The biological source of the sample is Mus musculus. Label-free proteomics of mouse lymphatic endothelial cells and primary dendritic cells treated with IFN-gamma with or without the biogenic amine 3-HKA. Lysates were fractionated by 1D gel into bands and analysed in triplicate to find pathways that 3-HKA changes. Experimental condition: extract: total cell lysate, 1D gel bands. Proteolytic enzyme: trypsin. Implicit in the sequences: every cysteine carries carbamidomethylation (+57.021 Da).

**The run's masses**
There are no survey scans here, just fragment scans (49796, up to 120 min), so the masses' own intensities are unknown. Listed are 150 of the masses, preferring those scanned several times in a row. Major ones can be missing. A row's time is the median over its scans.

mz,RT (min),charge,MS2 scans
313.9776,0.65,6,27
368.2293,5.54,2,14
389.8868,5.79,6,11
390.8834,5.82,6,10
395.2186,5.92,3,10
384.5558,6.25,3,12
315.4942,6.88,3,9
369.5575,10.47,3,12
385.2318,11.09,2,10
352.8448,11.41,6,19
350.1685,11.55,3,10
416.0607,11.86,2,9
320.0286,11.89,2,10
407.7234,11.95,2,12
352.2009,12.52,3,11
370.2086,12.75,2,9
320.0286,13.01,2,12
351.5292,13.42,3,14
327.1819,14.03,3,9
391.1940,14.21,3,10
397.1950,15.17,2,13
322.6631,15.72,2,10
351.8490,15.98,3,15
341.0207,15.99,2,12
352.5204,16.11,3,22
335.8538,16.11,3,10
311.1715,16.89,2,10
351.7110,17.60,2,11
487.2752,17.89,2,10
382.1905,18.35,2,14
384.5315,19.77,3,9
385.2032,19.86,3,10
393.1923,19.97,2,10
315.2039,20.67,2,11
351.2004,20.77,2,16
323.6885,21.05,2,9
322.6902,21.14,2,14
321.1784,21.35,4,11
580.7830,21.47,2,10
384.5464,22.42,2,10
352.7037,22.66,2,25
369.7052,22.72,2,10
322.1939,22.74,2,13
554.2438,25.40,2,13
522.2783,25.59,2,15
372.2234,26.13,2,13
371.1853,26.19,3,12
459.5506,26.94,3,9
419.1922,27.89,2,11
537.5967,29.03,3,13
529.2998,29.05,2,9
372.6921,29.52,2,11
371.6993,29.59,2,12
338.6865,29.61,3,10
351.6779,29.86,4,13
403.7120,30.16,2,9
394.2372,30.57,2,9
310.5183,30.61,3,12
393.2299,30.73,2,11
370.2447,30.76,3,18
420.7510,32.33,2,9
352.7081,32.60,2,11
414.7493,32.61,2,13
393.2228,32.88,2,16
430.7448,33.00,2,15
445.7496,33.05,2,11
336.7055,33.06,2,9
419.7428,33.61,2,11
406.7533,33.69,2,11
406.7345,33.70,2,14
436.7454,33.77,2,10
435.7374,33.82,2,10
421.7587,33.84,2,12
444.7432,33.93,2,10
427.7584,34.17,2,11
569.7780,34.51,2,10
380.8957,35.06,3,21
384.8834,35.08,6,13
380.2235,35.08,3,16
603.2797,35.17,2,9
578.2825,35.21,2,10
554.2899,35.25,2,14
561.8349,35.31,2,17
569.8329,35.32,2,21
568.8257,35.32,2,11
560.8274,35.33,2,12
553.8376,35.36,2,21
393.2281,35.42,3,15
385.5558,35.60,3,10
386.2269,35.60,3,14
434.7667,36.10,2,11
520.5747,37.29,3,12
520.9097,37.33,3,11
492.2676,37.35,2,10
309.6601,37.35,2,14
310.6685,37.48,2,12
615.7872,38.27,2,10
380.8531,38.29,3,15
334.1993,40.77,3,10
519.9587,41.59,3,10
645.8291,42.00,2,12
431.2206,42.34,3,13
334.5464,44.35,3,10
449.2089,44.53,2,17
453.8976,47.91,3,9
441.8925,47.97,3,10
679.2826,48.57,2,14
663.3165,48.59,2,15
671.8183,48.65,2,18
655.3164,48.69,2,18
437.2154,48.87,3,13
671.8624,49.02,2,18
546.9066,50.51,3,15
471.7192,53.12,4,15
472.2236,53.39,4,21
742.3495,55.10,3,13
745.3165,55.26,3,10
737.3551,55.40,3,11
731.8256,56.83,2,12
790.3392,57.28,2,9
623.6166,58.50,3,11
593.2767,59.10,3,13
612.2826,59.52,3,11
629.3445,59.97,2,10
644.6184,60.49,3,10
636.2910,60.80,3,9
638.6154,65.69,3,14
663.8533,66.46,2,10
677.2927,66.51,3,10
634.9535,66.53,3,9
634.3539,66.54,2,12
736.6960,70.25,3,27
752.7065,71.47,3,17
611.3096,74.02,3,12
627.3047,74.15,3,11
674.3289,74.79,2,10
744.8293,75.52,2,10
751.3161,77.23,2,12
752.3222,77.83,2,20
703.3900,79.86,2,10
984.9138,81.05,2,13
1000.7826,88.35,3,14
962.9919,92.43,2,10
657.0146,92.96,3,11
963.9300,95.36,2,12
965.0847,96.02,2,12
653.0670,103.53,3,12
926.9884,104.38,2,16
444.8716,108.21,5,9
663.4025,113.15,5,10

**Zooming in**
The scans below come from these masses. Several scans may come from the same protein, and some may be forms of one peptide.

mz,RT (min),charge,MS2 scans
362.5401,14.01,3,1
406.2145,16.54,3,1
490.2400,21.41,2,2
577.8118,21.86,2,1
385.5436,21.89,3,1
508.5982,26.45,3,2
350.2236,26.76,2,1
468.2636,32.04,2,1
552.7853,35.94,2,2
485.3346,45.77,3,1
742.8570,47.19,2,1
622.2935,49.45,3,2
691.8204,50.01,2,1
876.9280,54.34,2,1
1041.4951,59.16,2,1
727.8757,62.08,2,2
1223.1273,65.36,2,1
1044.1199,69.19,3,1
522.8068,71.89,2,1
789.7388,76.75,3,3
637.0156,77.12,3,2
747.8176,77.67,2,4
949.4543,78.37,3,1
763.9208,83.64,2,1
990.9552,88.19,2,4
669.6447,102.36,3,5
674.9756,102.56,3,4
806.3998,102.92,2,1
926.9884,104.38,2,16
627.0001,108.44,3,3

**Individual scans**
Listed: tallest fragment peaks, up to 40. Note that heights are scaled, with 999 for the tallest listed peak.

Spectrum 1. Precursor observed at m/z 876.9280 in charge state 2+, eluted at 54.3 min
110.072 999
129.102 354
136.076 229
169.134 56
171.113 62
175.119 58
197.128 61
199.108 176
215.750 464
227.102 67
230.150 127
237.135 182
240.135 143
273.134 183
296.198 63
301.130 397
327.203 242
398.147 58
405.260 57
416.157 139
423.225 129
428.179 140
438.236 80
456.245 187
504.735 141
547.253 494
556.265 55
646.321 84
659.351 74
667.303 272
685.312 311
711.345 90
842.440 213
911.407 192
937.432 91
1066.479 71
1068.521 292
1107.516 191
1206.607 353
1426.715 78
Ranking: {"GGDPTKEPEPVVHYDI": "high"}
From: NADH dehydrogenase [ubiquinone] 1 beta subcomplex subunit 8, mitochondrial (Ndufb8, Q9D6J5)
Fragment matches:
547.253 → y4
646.321 → y5 +V
842.440 → y7 +PV
1068.521 → y9 +PE
1426.715 → y12 +TKE
428.179 → b5
556.265 → b6 +K
685.312 → b7 +E
911.407 → b9 +PE
504.735 → b10++ +P
1107.516 → b11 +V
1206.607 → b12 +V
667.303 → b7-H2O
169.134 → PV-CO internal
171.113 → PT-CO internal
197.128 → PV internal
199.108 → PT internal
227.102 → EP internal
230.150 → TK internal
237.135 → VH internal
273.134 → HY-CO internal
296.198 → PVV internal
301.130 → HY internal
327.203 → PTK internal
416.157 → HYD internal
423.225 → PEPV internal
456.245 → PTKE internal
659.351 → PEPVVH internal
711.345 → PVVHYD internal
110.072 → imm(H)
136.076 → imm(Y)

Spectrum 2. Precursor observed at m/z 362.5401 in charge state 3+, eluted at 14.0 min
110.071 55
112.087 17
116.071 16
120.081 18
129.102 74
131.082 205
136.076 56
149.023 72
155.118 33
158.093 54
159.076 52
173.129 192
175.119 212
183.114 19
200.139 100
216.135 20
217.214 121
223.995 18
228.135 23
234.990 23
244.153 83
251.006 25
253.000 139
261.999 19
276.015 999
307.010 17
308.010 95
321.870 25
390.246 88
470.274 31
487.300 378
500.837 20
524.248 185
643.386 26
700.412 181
Ranking: {"SANLGGVPSKR": "high"}
From: Thioredoxin reductase-like selenoprotein T (Selenot, P62342)
Fragment matches:
175.119 → y1 +R
390.246 → y3 +SK
487.300 → y4 +P
244.153 → y4++
643.386 → y6 +GV
700.412 → y7 +G
159.076 → b2 +SA
158.093 → y1-NH3
470.274 → y4-NH3
131.082 → a2
228.135 → LGG internal
112.087 → imm(R-NH3)

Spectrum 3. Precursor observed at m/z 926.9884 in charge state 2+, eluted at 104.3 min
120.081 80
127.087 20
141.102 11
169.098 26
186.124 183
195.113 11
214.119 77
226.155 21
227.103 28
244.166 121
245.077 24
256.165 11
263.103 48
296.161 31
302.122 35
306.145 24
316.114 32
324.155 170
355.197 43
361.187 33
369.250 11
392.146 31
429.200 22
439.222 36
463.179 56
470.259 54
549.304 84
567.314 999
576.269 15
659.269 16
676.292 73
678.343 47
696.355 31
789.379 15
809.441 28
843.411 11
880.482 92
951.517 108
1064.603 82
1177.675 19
Ranking: {"NVFDEAILAALEPPEPK": "high"}
From: Cell division control protein 42 homolog (Cdc42, P60766)
Fragment matches:
244.166 → y2 +PK
470.259 → y4 +PE
567.314 → y5 +P
696.355 → y6 +E
809.441 → y7 +L
880.482 → y8 +A
951.517 → y9 +A
1064.603 → y10 +L
1177.675 → y11 +I
214.119 → b2 +NV
361.187 → b3 +F
676.292 → b6 +DEA
789.379 → b7 +I
226.155 → y2-H2O
355.197 → y3-H2O
549.304 → y5-H2O
678.343 → y6-H2O
659.269 → b6-NH3
186.124 → a2
195.113 → PP internal
227.103 → EP internal
245.077 → DE internal
256.165 → LAA internal
263.103 → FD internal
306.145 → EPP-H2O internal
316.114 → DEA internal
324.155 → EPP internal
369.250 → AILA internal
392.146 → FDE internal
429.200 → DEAI internal
463.179 → FDEA internal
120.081 → imm(F)

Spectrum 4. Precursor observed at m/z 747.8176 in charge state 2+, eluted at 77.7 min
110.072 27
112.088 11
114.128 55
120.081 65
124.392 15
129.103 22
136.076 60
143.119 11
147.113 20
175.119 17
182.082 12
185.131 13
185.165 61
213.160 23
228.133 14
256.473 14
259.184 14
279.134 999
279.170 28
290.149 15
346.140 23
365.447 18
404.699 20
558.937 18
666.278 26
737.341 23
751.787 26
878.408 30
Ranking: no reliable match

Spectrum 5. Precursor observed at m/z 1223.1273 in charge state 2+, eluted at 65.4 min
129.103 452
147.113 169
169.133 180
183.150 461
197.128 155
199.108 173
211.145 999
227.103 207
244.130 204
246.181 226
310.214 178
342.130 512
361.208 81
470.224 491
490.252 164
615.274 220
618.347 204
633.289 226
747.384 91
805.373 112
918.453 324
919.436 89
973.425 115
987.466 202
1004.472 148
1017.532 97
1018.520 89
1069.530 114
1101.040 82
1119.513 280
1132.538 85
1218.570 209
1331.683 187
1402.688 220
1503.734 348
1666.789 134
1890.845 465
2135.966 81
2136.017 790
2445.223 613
Ranking: {"IPVPEDKYTALVDQEEKEDVK": "high"}
From: ATP synthase peripheral stalk subunit d, mitochondrial (Atp5pd, Q9DCX2)
Fragment matches:
147.113 → y1 +K
246.181 → y2 +V
361.208 → y3 +D
490.252 → y4 +E
618.347 → y5 +K
747.384 → y6 +E
1004.472 → y8 +QE
1119.513 → y9 +D
1218.570 → y10 +V
1331.683 → y11 +L
1402.688 → y12 +A
1503.734 → y13 +T
1666.789 → y14 +Y
2136.017 → y18
211.145 → b2 +IP
310.214 → b3 +V
129.103 → y1-H2O
987.466 → y8-NH3
183.150 → a2
2445.223 → parent
169.133 → PV-CO internal
197.128 → PV internal
199.108 → PE-CO internal
227.103 → PE internal
244.130 → DK internal
342.130 → PED internal
470.224 → PEDK internal
633.289 → PEDKY internal

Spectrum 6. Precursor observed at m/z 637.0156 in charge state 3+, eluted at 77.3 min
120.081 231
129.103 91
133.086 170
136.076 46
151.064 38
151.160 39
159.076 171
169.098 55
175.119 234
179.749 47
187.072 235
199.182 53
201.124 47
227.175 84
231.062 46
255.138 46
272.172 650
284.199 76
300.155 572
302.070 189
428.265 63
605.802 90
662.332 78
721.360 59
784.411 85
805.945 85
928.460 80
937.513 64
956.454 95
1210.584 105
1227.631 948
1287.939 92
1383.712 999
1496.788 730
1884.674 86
Ranking: {"DALLLGVPAGSNPFREPR": "fairly high"}
From: Guanine nucleotide-binding protein G(I)/G(S)/G(O) subunit gamma-10 (Gng10, Q9CXP8)
Fragment matches:
175.119 → y1 +R
272.172 → y2 +P
1227.631 → y11
1383.712 → y13 +GV
1496.788 → y14 +L
187.072 → b2 +DA
300.155 → b3 +L
784.411 → y6-NH3
1210.584 → y11-NH3
605.802 → y11-NH3++
159.076 → a2
169.098 → PA internal
199.182 → LL-CO internal
227.175 → LL internal
284.199 → LLG internal
120.081 → imm(F)

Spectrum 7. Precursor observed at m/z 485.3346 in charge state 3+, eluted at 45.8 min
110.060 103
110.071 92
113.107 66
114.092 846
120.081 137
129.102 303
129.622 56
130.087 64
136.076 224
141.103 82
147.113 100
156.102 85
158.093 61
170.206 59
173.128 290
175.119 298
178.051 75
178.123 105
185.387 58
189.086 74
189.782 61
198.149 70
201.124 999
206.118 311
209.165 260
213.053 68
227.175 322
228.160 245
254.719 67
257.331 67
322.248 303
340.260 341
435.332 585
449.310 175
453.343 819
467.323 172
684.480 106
Ranking: {"LLLLLLVAASAVVR isolated at M+3": "very low"}
From: Thioredoxin reductase-like selenoprotein T (Selenot, P62342), if the peptide is right
Fragment matches:
175.119 → y1 +R
227.175 → b2 +LL
340.260 → b3 +L
453.343 → b4 +L
158.093 → y1-NH3
209.165 → b2-H2O
322.248 → b3-H2O
435.332 → b4-H2O

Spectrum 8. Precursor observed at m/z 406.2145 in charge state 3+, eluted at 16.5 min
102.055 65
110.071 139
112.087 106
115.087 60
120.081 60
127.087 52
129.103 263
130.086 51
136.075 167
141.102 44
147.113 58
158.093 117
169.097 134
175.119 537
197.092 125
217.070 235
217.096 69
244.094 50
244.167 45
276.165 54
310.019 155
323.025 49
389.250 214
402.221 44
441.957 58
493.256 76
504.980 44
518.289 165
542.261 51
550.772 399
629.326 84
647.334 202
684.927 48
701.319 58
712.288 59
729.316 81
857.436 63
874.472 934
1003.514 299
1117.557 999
Ranking: {"VNEAREELTR": "high"}
From: ADP-ribosylation factor 2 (Arf2, Q8BSL7)
Fragment matches:
175.119 → y1 +R
276.165 → y2 +T
389.250 → y3 +L
518.289 → y4 +E
647.334 → y5 +E
402.221 → y6++ +R
874.472 → y7 +A
1003.514 → y8 +E
1117.557 → y9 +N
158.093 → y1-NH3
629.326 → y5-H2O
493.256 → y8-H2O++
550.772 → y9-NH3++
197.092 → b2-NH3
244.094 → NE internal
102.055 → imm(E)
112.087 → imm(R-NH3)

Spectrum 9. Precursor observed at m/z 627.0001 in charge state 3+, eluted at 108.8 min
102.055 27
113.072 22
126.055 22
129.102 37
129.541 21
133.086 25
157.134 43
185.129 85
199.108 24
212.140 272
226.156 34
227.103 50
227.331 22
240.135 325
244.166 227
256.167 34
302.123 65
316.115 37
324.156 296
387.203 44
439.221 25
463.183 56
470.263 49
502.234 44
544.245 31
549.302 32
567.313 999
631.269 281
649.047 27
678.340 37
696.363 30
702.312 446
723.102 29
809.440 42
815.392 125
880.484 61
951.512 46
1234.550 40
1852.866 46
Against scan 3, the neutral mass is about 26.02 Da heavier. Recurring here: that scan's y2, y4, y5, y6, y7, y8 and y9. Shifted by that mass: that scan's b2 to 240.135, b3 to 387.203, b6 to 702.312, b7 to 815.392.
Ranking: {"(+26.02)-NVFDEAILAALEPPEPK": "fairly high"}
From: Cell division control protein 42 homolog (Cdc42, P60766)
Fragment matches:
244.166 → y2 +PK
470.263 → y4 +PE
567.313 → y5 +P
696.363 → y6 +E
809.440 → y7 +L
880.484 → y8 +A
951.512 → y9 +A
240.135 → b2 +(+26.02)-NV
387.203 → b3 +F
502.234 → b4 +D
631.269 → b5 +E
702.312 → b6 +A
815.392 → b7 +I
129.102 → y1-H2O
226.156 → y2-H2O
549.302 → y5-H2O
678.340 → y6-H2O
113.072 → a1
212.140 → a2
157.134 → AI-CO internal
185.129 → AI internal
199.108 → EP-CO internal
227.103 → EP internal
256.167 → LAA internal
316.115 → DEA internal
324.156 → EPP internal
463.183 → FDEA internal
102.055 → imm(E)

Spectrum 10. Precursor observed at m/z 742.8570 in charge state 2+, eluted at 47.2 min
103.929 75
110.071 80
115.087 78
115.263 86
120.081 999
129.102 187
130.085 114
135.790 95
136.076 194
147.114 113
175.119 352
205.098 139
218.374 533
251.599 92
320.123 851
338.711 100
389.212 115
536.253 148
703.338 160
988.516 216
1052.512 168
Ranking: {"FGDLSSASAIM(+15.99)GNAK": "fairly high"}
From: Hemoglobin subunit beta-1 (Hbb-b1, P02088) (or a close relative)
Fragment matches:
147.114 → y1 +K
389.212 → y4 +GNA
536.253 → y5 +M(+15.99)
1052.512 → y11
205.098 → b2 +FG
320.123 → b3 +D
129.102 → y1-H2O
130.085 → y1-NH3
703.338 → y7-NH3
988.516 → y11-CH4SO
120.081 → imm(F)

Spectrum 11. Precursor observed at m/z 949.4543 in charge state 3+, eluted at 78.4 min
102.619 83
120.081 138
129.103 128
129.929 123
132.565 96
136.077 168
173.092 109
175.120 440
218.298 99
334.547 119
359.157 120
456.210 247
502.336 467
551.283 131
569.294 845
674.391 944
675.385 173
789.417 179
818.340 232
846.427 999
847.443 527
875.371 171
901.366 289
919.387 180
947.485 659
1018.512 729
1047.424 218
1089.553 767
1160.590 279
Ranking: {"VGDSPIPGAGAYADDTAGAAAATGDGDTLLR": "fairly high"}
From: N(4)-(beta-N-acetylglucosaminyl)-L-asparaginase (Aga, Q64191)
Fragment matches:
175.120 → y1 +R
502.336 → y4 +TLL
674.391 → y6 +GD
789.417 → y7 +D
846.427 → y8 +G
947.485 → y9 +T
1018.512 → y10 +A
1089.553 → y11 +A
1160.590 → y12 +A
359.157 → b4
456.210 → b5 +P
569.294 → b6 +I
551.283 → b6-H2O
129.103 → a2
173.092 → TA internal
136.077 → imm(Y)

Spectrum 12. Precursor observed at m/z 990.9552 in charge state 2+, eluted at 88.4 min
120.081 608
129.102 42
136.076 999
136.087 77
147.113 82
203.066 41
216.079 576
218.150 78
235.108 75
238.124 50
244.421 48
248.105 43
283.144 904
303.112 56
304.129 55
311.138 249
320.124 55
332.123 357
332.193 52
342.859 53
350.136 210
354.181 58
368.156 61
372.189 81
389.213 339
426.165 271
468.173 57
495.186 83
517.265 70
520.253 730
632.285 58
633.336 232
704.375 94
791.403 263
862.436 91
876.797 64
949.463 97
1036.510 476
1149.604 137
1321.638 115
Ranking: {"YFDSFGDLSSASAIMGNAK": "high"}
From: Hemoglobin subunit beta-1 (Hbb-b1, P02088) (or a close relative)
Fragment matches:
147.113 → y1 +K
218.150 → y2 +A
332.193 → y3 +N
389.213 → y4 +G
520.253 → y5 +M
633.336 → y6 +I
704.375 → y7 +A
791.403 → y8 +S
862.436 → y9 +A
949.463 → y10 +S
1036.510 → y11 +S
1149.604 → y12 +L
1321.638 → y14 +GD
311.138 → b2 +YF
426.165 → b3 +D
129.102 → y1-H2O
372.189 → y4-NH3
495.186 → b4-H2O
283.144 → a2
203.066 → DS internal
235.108 → SF internal
303.112 → MGN internal
320.124 → FGD internal
332.123 → FDS-H2O internal
350.136 → FDS internal
120.081 → imm(F)
136.076 → imm(Y)

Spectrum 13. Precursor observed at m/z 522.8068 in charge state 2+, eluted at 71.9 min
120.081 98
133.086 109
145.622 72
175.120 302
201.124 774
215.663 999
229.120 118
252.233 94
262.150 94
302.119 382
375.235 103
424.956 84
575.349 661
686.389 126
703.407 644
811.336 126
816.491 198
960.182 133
Ranking: {"DIIQTVLSR": "high"}
From: AP-1 complex subunit sigma-3 (Ap1s3, Q7TN05)
Fragment matches:
175.120 → y1 +R
262.150 → y2 +S
375.235 → y3 +L
575.349 → y5 +TV
703.407 → y6 +Q
816.491 → y7 +I
229.120 → b2 +DI
201.124 → a2

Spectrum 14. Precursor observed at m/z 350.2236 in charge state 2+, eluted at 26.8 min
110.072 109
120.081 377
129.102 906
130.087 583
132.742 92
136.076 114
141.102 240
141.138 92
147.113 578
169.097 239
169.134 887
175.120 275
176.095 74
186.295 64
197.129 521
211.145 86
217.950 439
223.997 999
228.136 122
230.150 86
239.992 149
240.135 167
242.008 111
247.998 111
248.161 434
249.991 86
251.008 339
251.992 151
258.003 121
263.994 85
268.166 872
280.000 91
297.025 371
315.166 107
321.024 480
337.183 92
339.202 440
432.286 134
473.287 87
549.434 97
Ranking: {"(+26.02)-VAAALTK": "fairly high"}
From: Hemoglobin subunit alpha (HBA, P01966, Bos taurus) (or a close relative), a common contaminant
Fragment matches:
147.113 → y1 +K
248.161 → y2 +T
432.286 → y4 +AL
197.129 → b2 +(+26.02)-VA
268.166 → b3 +A
339.202 → b4 +A
129.102 → y1-H2O
130.087 → y1-NH3
230.150 → y2-H2O
169.134 → a2

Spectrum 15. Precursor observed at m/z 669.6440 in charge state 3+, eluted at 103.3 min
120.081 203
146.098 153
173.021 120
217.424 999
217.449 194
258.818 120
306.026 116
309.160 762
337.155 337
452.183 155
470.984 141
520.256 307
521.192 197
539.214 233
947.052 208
Ranking: {"(+26.02)-YFDSFGDLSSASAIMGNAK": "low"}
From: Hemoglobin subunit beta-1 (Hbb-b1, P02088) (or a close relative), if the peptide is right
Fragment matches:
520.256 → y5
337.155 → b2 +(+26.02)-YF
452.183 → b3 +D
539.214 → b4 +S
309.160 → a2
120.081 → imm(F)

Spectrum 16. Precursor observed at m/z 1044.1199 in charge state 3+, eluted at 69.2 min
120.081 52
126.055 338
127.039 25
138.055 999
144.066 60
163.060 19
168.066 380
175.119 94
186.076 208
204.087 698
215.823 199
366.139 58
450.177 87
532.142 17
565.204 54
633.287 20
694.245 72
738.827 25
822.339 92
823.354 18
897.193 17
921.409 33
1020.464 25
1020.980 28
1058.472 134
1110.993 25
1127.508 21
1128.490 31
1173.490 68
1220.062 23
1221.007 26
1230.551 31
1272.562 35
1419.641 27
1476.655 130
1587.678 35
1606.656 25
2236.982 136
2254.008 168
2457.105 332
Ranking: {"TNSSFIQGFVDHVKEDCDR carrying about 876 Da of N-glycan of unsettled composition": "fairly high"}
From: Prosaposin (Psap, Q61207)
Fragment matches:
175.119 → y1 +R
450.177 → y3 +CD
565.204 → y4 +D
694.245 → y5 +E
822.339 → y6 +K
921.409 → y7 +V
1058.472 → y8 +H
1173.490 → y9 +D
1272.562 → y10 +V
1419.641 → y11 +F
1476.655 → y12 +G
738.827 → y12++
1587.678 → y13-NH3
633.287 → b6-NH3
138.055 → ox HexNAc fragment
144.066 → ox HexNAc fragment
168.066 → ox HexNAc-2H2O
186.076 → ox HexNAc-H2O
204.087 → ox HexNAc
366.139 → ox HexHexNAc
1127.508 → Y0++
2254.008 → Y0
2457.105 → Y1
120.081 → imm(F)

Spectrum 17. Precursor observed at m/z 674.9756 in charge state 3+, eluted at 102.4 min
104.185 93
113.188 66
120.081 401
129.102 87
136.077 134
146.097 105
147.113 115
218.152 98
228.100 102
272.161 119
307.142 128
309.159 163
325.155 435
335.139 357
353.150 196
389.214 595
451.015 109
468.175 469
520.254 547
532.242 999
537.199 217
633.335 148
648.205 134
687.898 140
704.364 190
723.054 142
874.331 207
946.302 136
Against scan 12, the neutral mass is about 42.01 Da heavier. The peaks in common include that scan's y1, y2, y4, y5, y6 and y7. Shifted by that mass: that scan's b2 to 353.150, b3 to 468.175.
Ranking: {"(+42.01)-YFDSFGDLSSASAIMGNAK": "fairly high"}
From: Hemoglobin subunit beta-1 (Hbb-b1, P02088) (or a close relative)
Fragment matches:
147.113 → y1 +K
218.152 → y2 +A
389.214 → y4 +GN
520.254 → y5 +M
633.335 → y6 +I
704.364 → y7 +A
353.150 → b2 +(+42.01)-YF
468.175 → b3 +D
874.331 → b7
129.102 → y1-H2O
335.139 → b2-H2O
537.199 → b4-H2O
325.155 → a2
272.161 → SAI internal
120.081 → imm(F)
136.077 → imm(Y)

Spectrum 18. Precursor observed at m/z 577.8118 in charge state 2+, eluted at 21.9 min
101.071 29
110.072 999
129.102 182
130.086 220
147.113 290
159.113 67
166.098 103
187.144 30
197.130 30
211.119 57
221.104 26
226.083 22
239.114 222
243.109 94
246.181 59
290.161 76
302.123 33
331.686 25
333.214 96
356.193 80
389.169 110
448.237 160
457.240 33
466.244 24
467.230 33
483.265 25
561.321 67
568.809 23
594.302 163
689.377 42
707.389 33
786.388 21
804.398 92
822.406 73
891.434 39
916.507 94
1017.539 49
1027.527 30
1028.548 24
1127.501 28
Ranking: {"HTLNQIDSVK": "high"}
From: Alpha-2-HS-glycoprotein (AHSG, P12763, Bos taurus), a common contaminant
Fragment matches:
147.113 → y1 +K
246.181 → y2 +V
333.214 → y3 +S
448.237 → y4 +D
561.321 → y5 +I
689.377 → y6 +Q
916.507 → y8 +LN
1017.539 → y9 +T
239.114 → b2 +HT
466.244 → b4 +LN
594.302 → b5 +Q
707.389 → b6 +I
822.406 → b7 +D
129.102 → y1-H2O
130.086 → y1-NH3
786.388 → y7-NH3
221.104 → b2-H2O
804.398 → b7-H2O
891.434 → b8-H2O
211.119 → a2
568.809 → parent-H2O++
243.109 → NQ internal
356.193 → LNQ internal
457.240 → TLNQ internal
101.071 → imm(Q)
110.072 → imm(H)

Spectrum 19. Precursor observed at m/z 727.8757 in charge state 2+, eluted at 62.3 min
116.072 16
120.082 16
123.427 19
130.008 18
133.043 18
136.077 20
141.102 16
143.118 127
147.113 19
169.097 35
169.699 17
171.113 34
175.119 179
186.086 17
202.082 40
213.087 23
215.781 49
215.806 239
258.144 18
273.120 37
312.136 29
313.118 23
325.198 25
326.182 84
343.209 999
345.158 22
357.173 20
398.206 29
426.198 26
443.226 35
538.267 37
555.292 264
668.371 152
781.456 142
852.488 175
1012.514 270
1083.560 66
Ranking: {"GLSNACALLPDPAR": "high"}
From: Prosaposin (Psap, Q61207)
Fragment matches:
175.119 → y1 +R
343.209 → y3 +PA
555.292 → y5 +PD
668.371 → y6 +L
781.456 → y7 +L
852.488 → y8 +A
1012.514 → y9 +C
1083.560 → y10 +A
171.113 → b2 +GL
258.144 → b3 +S
443.226 → b5 +NA
325.198 → y3-H2O
326.182 → y3-NH3
538.267 → y5-NH3
426.198 → b5-NH3
143.118 → a2
141.102 → PA-CO internal
169.097 → PA internal
186.086 → NA internal
202.082 → SN internal
213.087 → PD internal
273.120 → SNA internal
345.158 → CAL internal
133.043 → imm(C(cam))

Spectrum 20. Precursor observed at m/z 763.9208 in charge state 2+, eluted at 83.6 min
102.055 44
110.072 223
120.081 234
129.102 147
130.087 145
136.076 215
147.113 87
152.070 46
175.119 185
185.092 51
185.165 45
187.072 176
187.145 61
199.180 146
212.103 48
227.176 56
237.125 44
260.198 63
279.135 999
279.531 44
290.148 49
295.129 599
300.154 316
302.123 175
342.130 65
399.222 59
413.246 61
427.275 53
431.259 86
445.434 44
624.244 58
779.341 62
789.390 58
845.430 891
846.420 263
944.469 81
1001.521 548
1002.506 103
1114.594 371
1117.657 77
Relative to scan 6, this peptide measures about 382.20 Da lighter. Recurring here: scan 6's b2, b3 and y1. Shifted by that mass: that scan's y11 to 845.430 (y8 here), y13 to 1001.521 (y10 here), y14 to 1114.594 (y11 here).
Ranking: {"DALLLGVPAGSNPFR": "fairly high"}
From: Guanine nucleotide-binding protein G(I)/G(S)/G(O) subunit gamma-10 (Gng10, Q9CXP8)
Fragment matches:
175.119 → y1 +R
845.430 → y8
1001.521 → y10 +GV
1114.594 → y11 +L
187.072 → b2 +DA
300.154 → b3 +L
413.246 → b4 +L
120.081 → imm(F)

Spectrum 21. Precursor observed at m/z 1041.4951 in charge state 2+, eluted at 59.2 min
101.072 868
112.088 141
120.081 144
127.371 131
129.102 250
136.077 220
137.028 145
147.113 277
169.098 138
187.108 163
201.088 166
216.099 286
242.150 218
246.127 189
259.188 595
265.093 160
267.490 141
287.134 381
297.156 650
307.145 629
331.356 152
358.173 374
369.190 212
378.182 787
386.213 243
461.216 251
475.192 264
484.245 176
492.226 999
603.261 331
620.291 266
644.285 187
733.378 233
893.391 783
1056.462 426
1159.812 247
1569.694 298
Ranking: {"VSQAAAELQQYCIQNACK": "high"}
From: Guanine nucleotide-binding protein G(I)/G(S)/G(O) subunit gamma-10 (Gng10, Q9CXP8)
Fragment matches:
147.113 → y1 +K
307.145 → y2 +C
378.182 → y3 +A
492.226 → y4 +N
620.291 → y5 +Q
733.378 → y6 +I
893.391 → y7 +C
1056.462 → y8 +Y
187.108 → b2 +VS
129.102 → y1-H2O
475.192 → y4-NH3
603.261 → y5-NH3
169.098 → b2-H2O
297.156 → b3-H2O
201.088 → AE internal
216.099 → SQ internal
242.150 → LQ internal
287.134 → SQA internal
358.173 → SQAA internal
101.072 → imm(Q)
136.077 → imm(Y)

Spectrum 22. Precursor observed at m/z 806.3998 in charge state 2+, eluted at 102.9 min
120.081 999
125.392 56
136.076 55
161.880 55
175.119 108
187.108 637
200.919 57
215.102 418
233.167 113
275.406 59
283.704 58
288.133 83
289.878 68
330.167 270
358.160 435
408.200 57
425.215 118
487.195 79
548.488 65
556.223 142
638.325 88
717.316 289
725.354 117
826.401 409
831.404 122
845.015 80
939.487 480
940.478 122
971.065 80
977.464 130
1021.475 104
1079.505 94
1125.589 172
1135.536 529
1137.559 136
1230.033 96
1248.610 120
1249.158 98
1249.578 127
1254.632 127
Ranking: {"(+42.01)-TDVESVITSFASSAR": "high"}
From: cAMP-dependent protein kinase inhibitor beta (Pkib, Q04758)
Fragment matches:
175.119 → y1 +R
638.325 → y6
725.354 → y7 +S
826.401 → y8 +T
939.487 → y9 +I
1125.589 → y11 +SV
1254.632 → y12 +E
358.160 → b3 +(+42.01)-TDV
556.223 → b5-H2O
330.167 → a3
187.108 → SV internal
215.102 → DV internal
120.081 → imm(F)

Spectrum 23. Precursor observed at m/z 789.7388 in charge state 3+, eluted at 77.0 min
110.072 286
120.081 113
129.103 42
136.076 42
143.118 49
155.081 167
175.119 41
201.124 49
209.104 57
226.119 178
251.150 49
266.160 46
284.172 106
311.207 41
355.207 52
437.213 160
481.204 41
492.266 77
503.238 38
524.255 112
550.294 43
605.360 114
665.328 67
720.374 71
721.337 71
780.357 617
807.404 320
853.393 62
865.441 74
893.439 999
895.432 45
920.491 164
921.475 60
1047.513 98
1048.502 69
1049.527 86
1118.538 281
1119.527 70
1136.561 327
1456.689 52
Ranking: {"AVEHLDDLPGALSELSDLHAHK": "high"}
From: Hemoglobin subunit alpha (HBA, P01966, Bos taurus) (or a close relative), a common contaminant
Fragment matches:
284.172 → y2 +HK
355.207 → y3 +A
492.266 → y4 +H
605.360 → y5 +L
720.374 → y6 +D
807.404 → y7 +S
920.491 → y8 +L
1049.527 → y9 +E
1136.561 → y10 +S
437.213 → b4
550.294 → b5 +L
665.328 → b6 +D
780.357 → b7 +D
893.439 → b8 +L
1047.513 → b10 +PG
524.255 → b10++
1118.538 → b11 +A
129.103 → y1-H2O
266.160 → y2-H2O
1119.527 → y10-NH3
143.118 → a2
865.441 → a8
155.081 → PG internal
201.124 → LS internal
209.104 → HA internal
226.119 → PGA internal
251.150 → HL internal
481.204 → HLDD internal
110.072 → imm(H)

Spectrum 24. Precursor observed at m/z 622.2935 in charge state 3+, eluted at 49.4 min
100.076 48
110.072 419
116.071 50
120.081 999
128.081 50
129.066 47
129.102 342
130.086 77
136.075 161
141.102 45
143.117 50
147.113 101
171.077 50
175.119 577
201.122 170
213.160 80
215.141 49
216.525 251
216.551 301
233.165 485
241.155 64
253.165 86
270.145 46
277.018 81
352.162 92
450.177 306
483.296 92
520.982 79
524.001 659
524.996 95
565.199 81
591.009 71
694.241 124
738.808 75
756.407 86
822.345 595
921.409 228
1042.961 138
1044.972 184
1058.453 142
Ranking: {"FIQGFVDHVKEDCDR": "high"}
From: Prosaposin (Psap, Q61207)
Fragment matches:
175.119 → y1 +R
450.177 → y3 +CD
565.199 → y4 +D
694.241 → y5 +E
822.345 → y6 +K
921.409 → y7 +V
1058.453 → y8 +H
233.165 → a2
352.162 → VDH internal
110.072 → imm(H)
120.081 → imm(F)

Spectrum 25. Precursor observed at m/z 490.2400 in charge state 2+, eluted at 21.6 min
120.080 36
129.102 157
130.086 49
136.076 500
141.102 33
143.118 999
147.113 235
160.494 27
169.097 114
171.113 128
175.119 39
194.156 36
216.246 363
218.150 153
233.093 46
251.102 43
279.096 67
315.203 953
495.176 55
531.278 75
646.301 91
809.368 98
Ranking: {"AVYDTDPAK": "high"}
From: Glycolipid transfer protein (Gltp, Q9JL62)
Fragment matches:
147.113 → y1 +K
218.150 → y2 +A
315.203 → y3 +P
531.278 → y5 +TD
646.301 → y6 +D
809.368 → y7 +Y
171.113 → b2 +AV
129.102 → y1-H2O
130.086 → y1-NH3
143.118 → a2
141.102 → PA-CO internal
169.097 → PA internal
251.102 → YD-CO internal
279.096 → YD internal
495.176 → YDTD internal
136.076 → imm(Y)

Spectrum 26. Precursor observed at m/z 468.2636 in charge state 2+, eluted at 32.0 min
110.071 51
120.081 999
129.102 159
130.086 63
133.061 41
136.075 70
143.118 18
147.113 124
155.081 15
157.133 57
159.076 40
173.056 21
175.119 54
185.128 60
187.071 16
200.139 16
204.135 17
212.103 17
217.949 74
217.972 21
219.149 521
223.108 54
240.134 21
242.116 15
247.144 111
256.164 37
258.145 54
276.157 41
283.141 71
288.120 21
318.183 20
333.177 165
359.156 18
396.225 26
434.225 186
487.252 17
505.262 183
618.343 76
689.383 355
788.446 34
Ranking: {"VFALQTEK": "high"}
From: Heat shock factor protein 3 (Hsf3, D0VYS2)
Fragment matches:
147.113 → y1 +K
276.157 → y2 +E
505.262 → y4 +QT
618.343 → y5 +L
689.383 → y6 +A
247.144 → b2 +VF
318.183 → b3 +A
129.102 → y1-H2O
130.086 → y1-NH3
258.145 → y2-H2O
487.252 → y4-H2O
219.149 → a2
157.133 → AL-CO internal
185.128 → AL internal
359.156 → QTE internal
120.081 → imm(F)

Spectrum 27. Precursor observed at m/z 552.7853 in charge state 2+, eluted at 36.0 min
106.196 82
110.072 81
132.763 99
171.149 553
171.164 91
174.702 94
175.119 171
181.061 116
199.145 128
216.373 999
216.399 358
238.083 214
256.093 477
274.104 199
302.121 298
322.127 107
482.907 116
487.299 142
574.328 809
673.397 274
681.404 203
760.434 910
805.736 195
Ranking: {"(+42.01)-SSGASVSALQR": "high"}
From: Guanine nucleotide-binding protein G(I)/G(S)/G(O) subunit gamma-10 (Gng10, Q9CXP8)
Fragment matches:
175.119 → y1 +R
487.299 → y4 +ALQ
574.328 → y5 +S
673.397 → y6 +V
760.434 → y7 +S
274.104 → b3 +(+42.01)-SSG
256.093 → b3-H2O

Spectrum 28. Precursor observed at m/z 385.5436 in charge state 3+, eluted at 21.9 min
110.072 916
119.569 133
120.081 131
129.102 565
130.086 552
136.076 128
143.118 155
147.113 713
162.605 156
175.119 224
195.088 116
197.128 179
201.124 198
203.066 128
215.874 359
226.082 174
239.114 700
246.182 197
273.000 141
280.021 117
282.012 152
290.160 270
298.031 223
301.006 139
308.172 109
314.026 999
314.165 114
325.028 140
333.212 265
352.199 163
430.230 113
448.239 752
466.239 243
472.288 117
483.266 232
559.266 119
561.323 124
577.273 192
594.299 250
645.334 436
Same neutral mass as scan 18, in a different charge state and at about the same time. Shared peaks include that scan's b2, b4, b5, y1, y2, y3, y4 and y5.
Ranking: {"HTLNQIDSVK": "high"}
From: Alpha-2-HS-glycoprotein (AHSG, P12763, Bos taurus), a common contaminant
Fragment matches:
147.113 → y1 +K
246.182 → y2 +V
333.212 → y3 +S
448.239 → y4 +D
561.323 → y5 +I
239.114 → b2 +HT
352.199 → b3 +L
466.239 → b4 +N
594.299 → b5 +Q
129.102 → y1-H2O
130.086 → y1-NH3
430.230 → y4-H2O
577.273 → b5-NH3
203.066 → DS internal
110.072 → imm(H)

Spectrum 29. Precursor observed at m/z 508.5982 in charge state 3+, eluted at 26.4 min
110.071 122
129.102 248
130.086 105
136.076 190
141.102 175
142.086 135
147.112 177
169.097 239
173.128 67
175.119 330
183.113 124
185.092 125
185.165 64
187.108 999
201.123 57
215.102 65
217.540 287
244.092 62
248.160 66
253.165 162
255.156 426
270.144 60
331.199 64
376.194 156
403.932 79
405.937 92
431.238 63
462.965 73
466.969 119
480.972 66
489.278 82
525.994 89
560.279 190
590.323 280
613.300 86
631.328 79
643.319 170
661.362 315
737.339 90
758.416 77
Ranking: no confident match

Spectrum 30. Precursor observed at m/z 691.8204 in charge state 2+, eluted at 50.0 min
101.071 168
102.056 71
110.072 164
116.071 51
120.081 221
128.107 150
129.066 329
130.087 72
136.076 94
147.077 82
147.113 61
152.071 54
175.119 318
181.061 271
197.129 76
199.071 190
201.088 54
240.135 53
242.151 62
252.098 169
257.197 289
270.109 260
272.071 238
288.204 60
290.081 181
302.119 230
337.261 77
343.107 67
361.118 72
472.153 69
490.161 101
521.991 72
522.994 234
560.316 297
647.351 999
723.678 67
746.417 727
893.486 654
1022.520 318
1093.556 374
Ranking: {"(+42.01)-SCAEFVSGSQLR": "medium"}
From: ATP synthase peripheral stalk subunit d, mitochondrial (Atp5pd, Q9DCX2), if the peptide is right
Fragment matches:
175.119 → y1 +R
288.204 → y2 +L
560.316 → y5 +GSQ
647.351 → y6 +S
746.417 → y7 +V
893.486 → y8 +F
1022.520 → y9 +E
1093.556 → y10 +A
290.081 → b2 +(+42.01)-SC
361.118 → b3 +A
490.161 → b4 +E
272.071 → b2-H2O
343.107 → b3-H2O
472.153 → b4-H2O
102.056 → a1
201.088 → AE internal
242.151 → QL internal
101.071 → imm(Q)
120.081 → imm(F)

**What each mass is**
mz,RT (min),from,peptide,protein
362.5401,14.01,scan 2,SANLGGVPSKR,Selenot
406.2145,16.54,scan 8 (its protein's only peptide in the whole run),VNEAREELTR,Arf2 (rests on one peptide)
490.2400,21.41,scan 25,AVYDTDPAK,Gltp
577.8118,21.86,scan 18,HTLNQIDSVK,"AHSG of Bos taurus, a contaminant"
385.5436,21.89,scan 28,HTLNQIDSVK,"AHSG of Bos taurus, a contaminant"
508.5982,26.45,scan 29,unlabelled,-
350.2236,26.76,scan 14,(+26.02)-VAAALTK,"HBA of Bos taurus (or a close relative), a contaminant"
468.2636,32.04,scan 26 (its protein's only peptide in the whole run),VFALQTEK,Hsf3 (rests on one peptide)
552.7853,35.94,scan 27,(+42.01)-SSGASVSALQR,Gng10
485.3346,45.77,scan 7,LLLLLLVAASAVVR isolated at M+3 (only a guess),"Selenot, if the peptide is right"
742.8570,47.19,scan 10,FGDLSSASAIM(+15.99)GNAK,Hbb-b1 (or a close relative)
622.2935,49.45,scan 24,FIQGFVDHVKEDCDR,Psap
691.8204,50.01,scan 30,(+42.01)-SCAEFVSGSQLR (uncertain),"Atp5pd, if the peptide is right"
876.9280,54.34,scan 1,GGDPTKEPEPVVHYDI,Ndufb8
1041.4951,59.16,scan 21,VSQAAAELQQYCIQNACK,Gng10
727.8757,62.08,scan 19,GLSNACALLPDPAR,Psap
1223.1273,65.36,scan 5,IPVPEDKYTALVDQEEKEDVK,Atp5pd
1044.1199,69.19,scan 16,TNSSFIQGFVDHVKEDCDR carrying about 876 Da of N-glycan of unsettled composition,Psap
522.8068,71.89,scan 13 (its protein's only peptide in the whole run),DIIQTVLSR,Ap1s3 (rests on one peptide)
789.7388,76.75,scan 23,AVEHLDDLPGALSELSDLHAHK,"HBA of Bos taurus (or a close relative), a contaminant"
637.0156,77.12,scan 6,DALLLGVPAGSNPFREPR,Gng10
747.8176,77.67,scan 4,unlabelled,-
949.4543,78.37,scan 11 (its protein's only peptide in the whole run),VGDSPIPGAGAYADDTAGAAAATGDGDTLLR,Aga (rests on one peptide)
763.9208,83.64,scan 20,DALLLGVPAGSNPFR,Gng10
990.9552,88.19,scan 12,YFDSFGDLSSASAIMGNAK,Hbb-b1 (or a close relative)
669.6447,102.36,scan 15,(+26.02)-YFDSFGDLSSASAIMGNAK (only a guess),"Hbb-b1 (or a close relative), if the peptide is right"
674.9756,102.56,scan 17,(+42.01)-YFDSFGDLSSASAIMGNAK,Hbb-b1 (or a close relative)
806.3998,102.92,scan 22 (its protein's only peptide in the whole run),(+42.01)-TDVESVITSFASSAR,Pkib (rests on one peptide)
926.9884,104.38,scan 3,NVFDEAILAALEPPEPK,Cdc42
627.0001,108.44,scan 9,(+26.02)-NVFDEAILAALEPPEPK,Cdc42

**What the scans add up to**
- Scans 6, 20, 21 and 27: 4 peptides of Guanine nucleotide-binding protein G(I)/G(S)/G(O) subunit gamma-10 (Gng10, Q9CXP8). These scans cover residues 2-12 and 28-63 of its 68 residues.
- Scans 10, 12 and 17: 2 peptides of Hemoglobin subunit beta-1 (Hbb-b1, P02088). These scans cover residues 42-60 of its 147 residues. Scan 15 may belong here too.
- Scans 14 and 23: 2 peptides of Hemoglobin subunit alpha (HBA, P01966, Bos taurus), a common contaminant. These scans cover residues 63-91 of its 142 residues.
- Scans 16, 19 and 24: 3 peptides of Prosaposin (Psap, Q61207). These scans cover residues 213-231 and 343-356 of its 557 residues.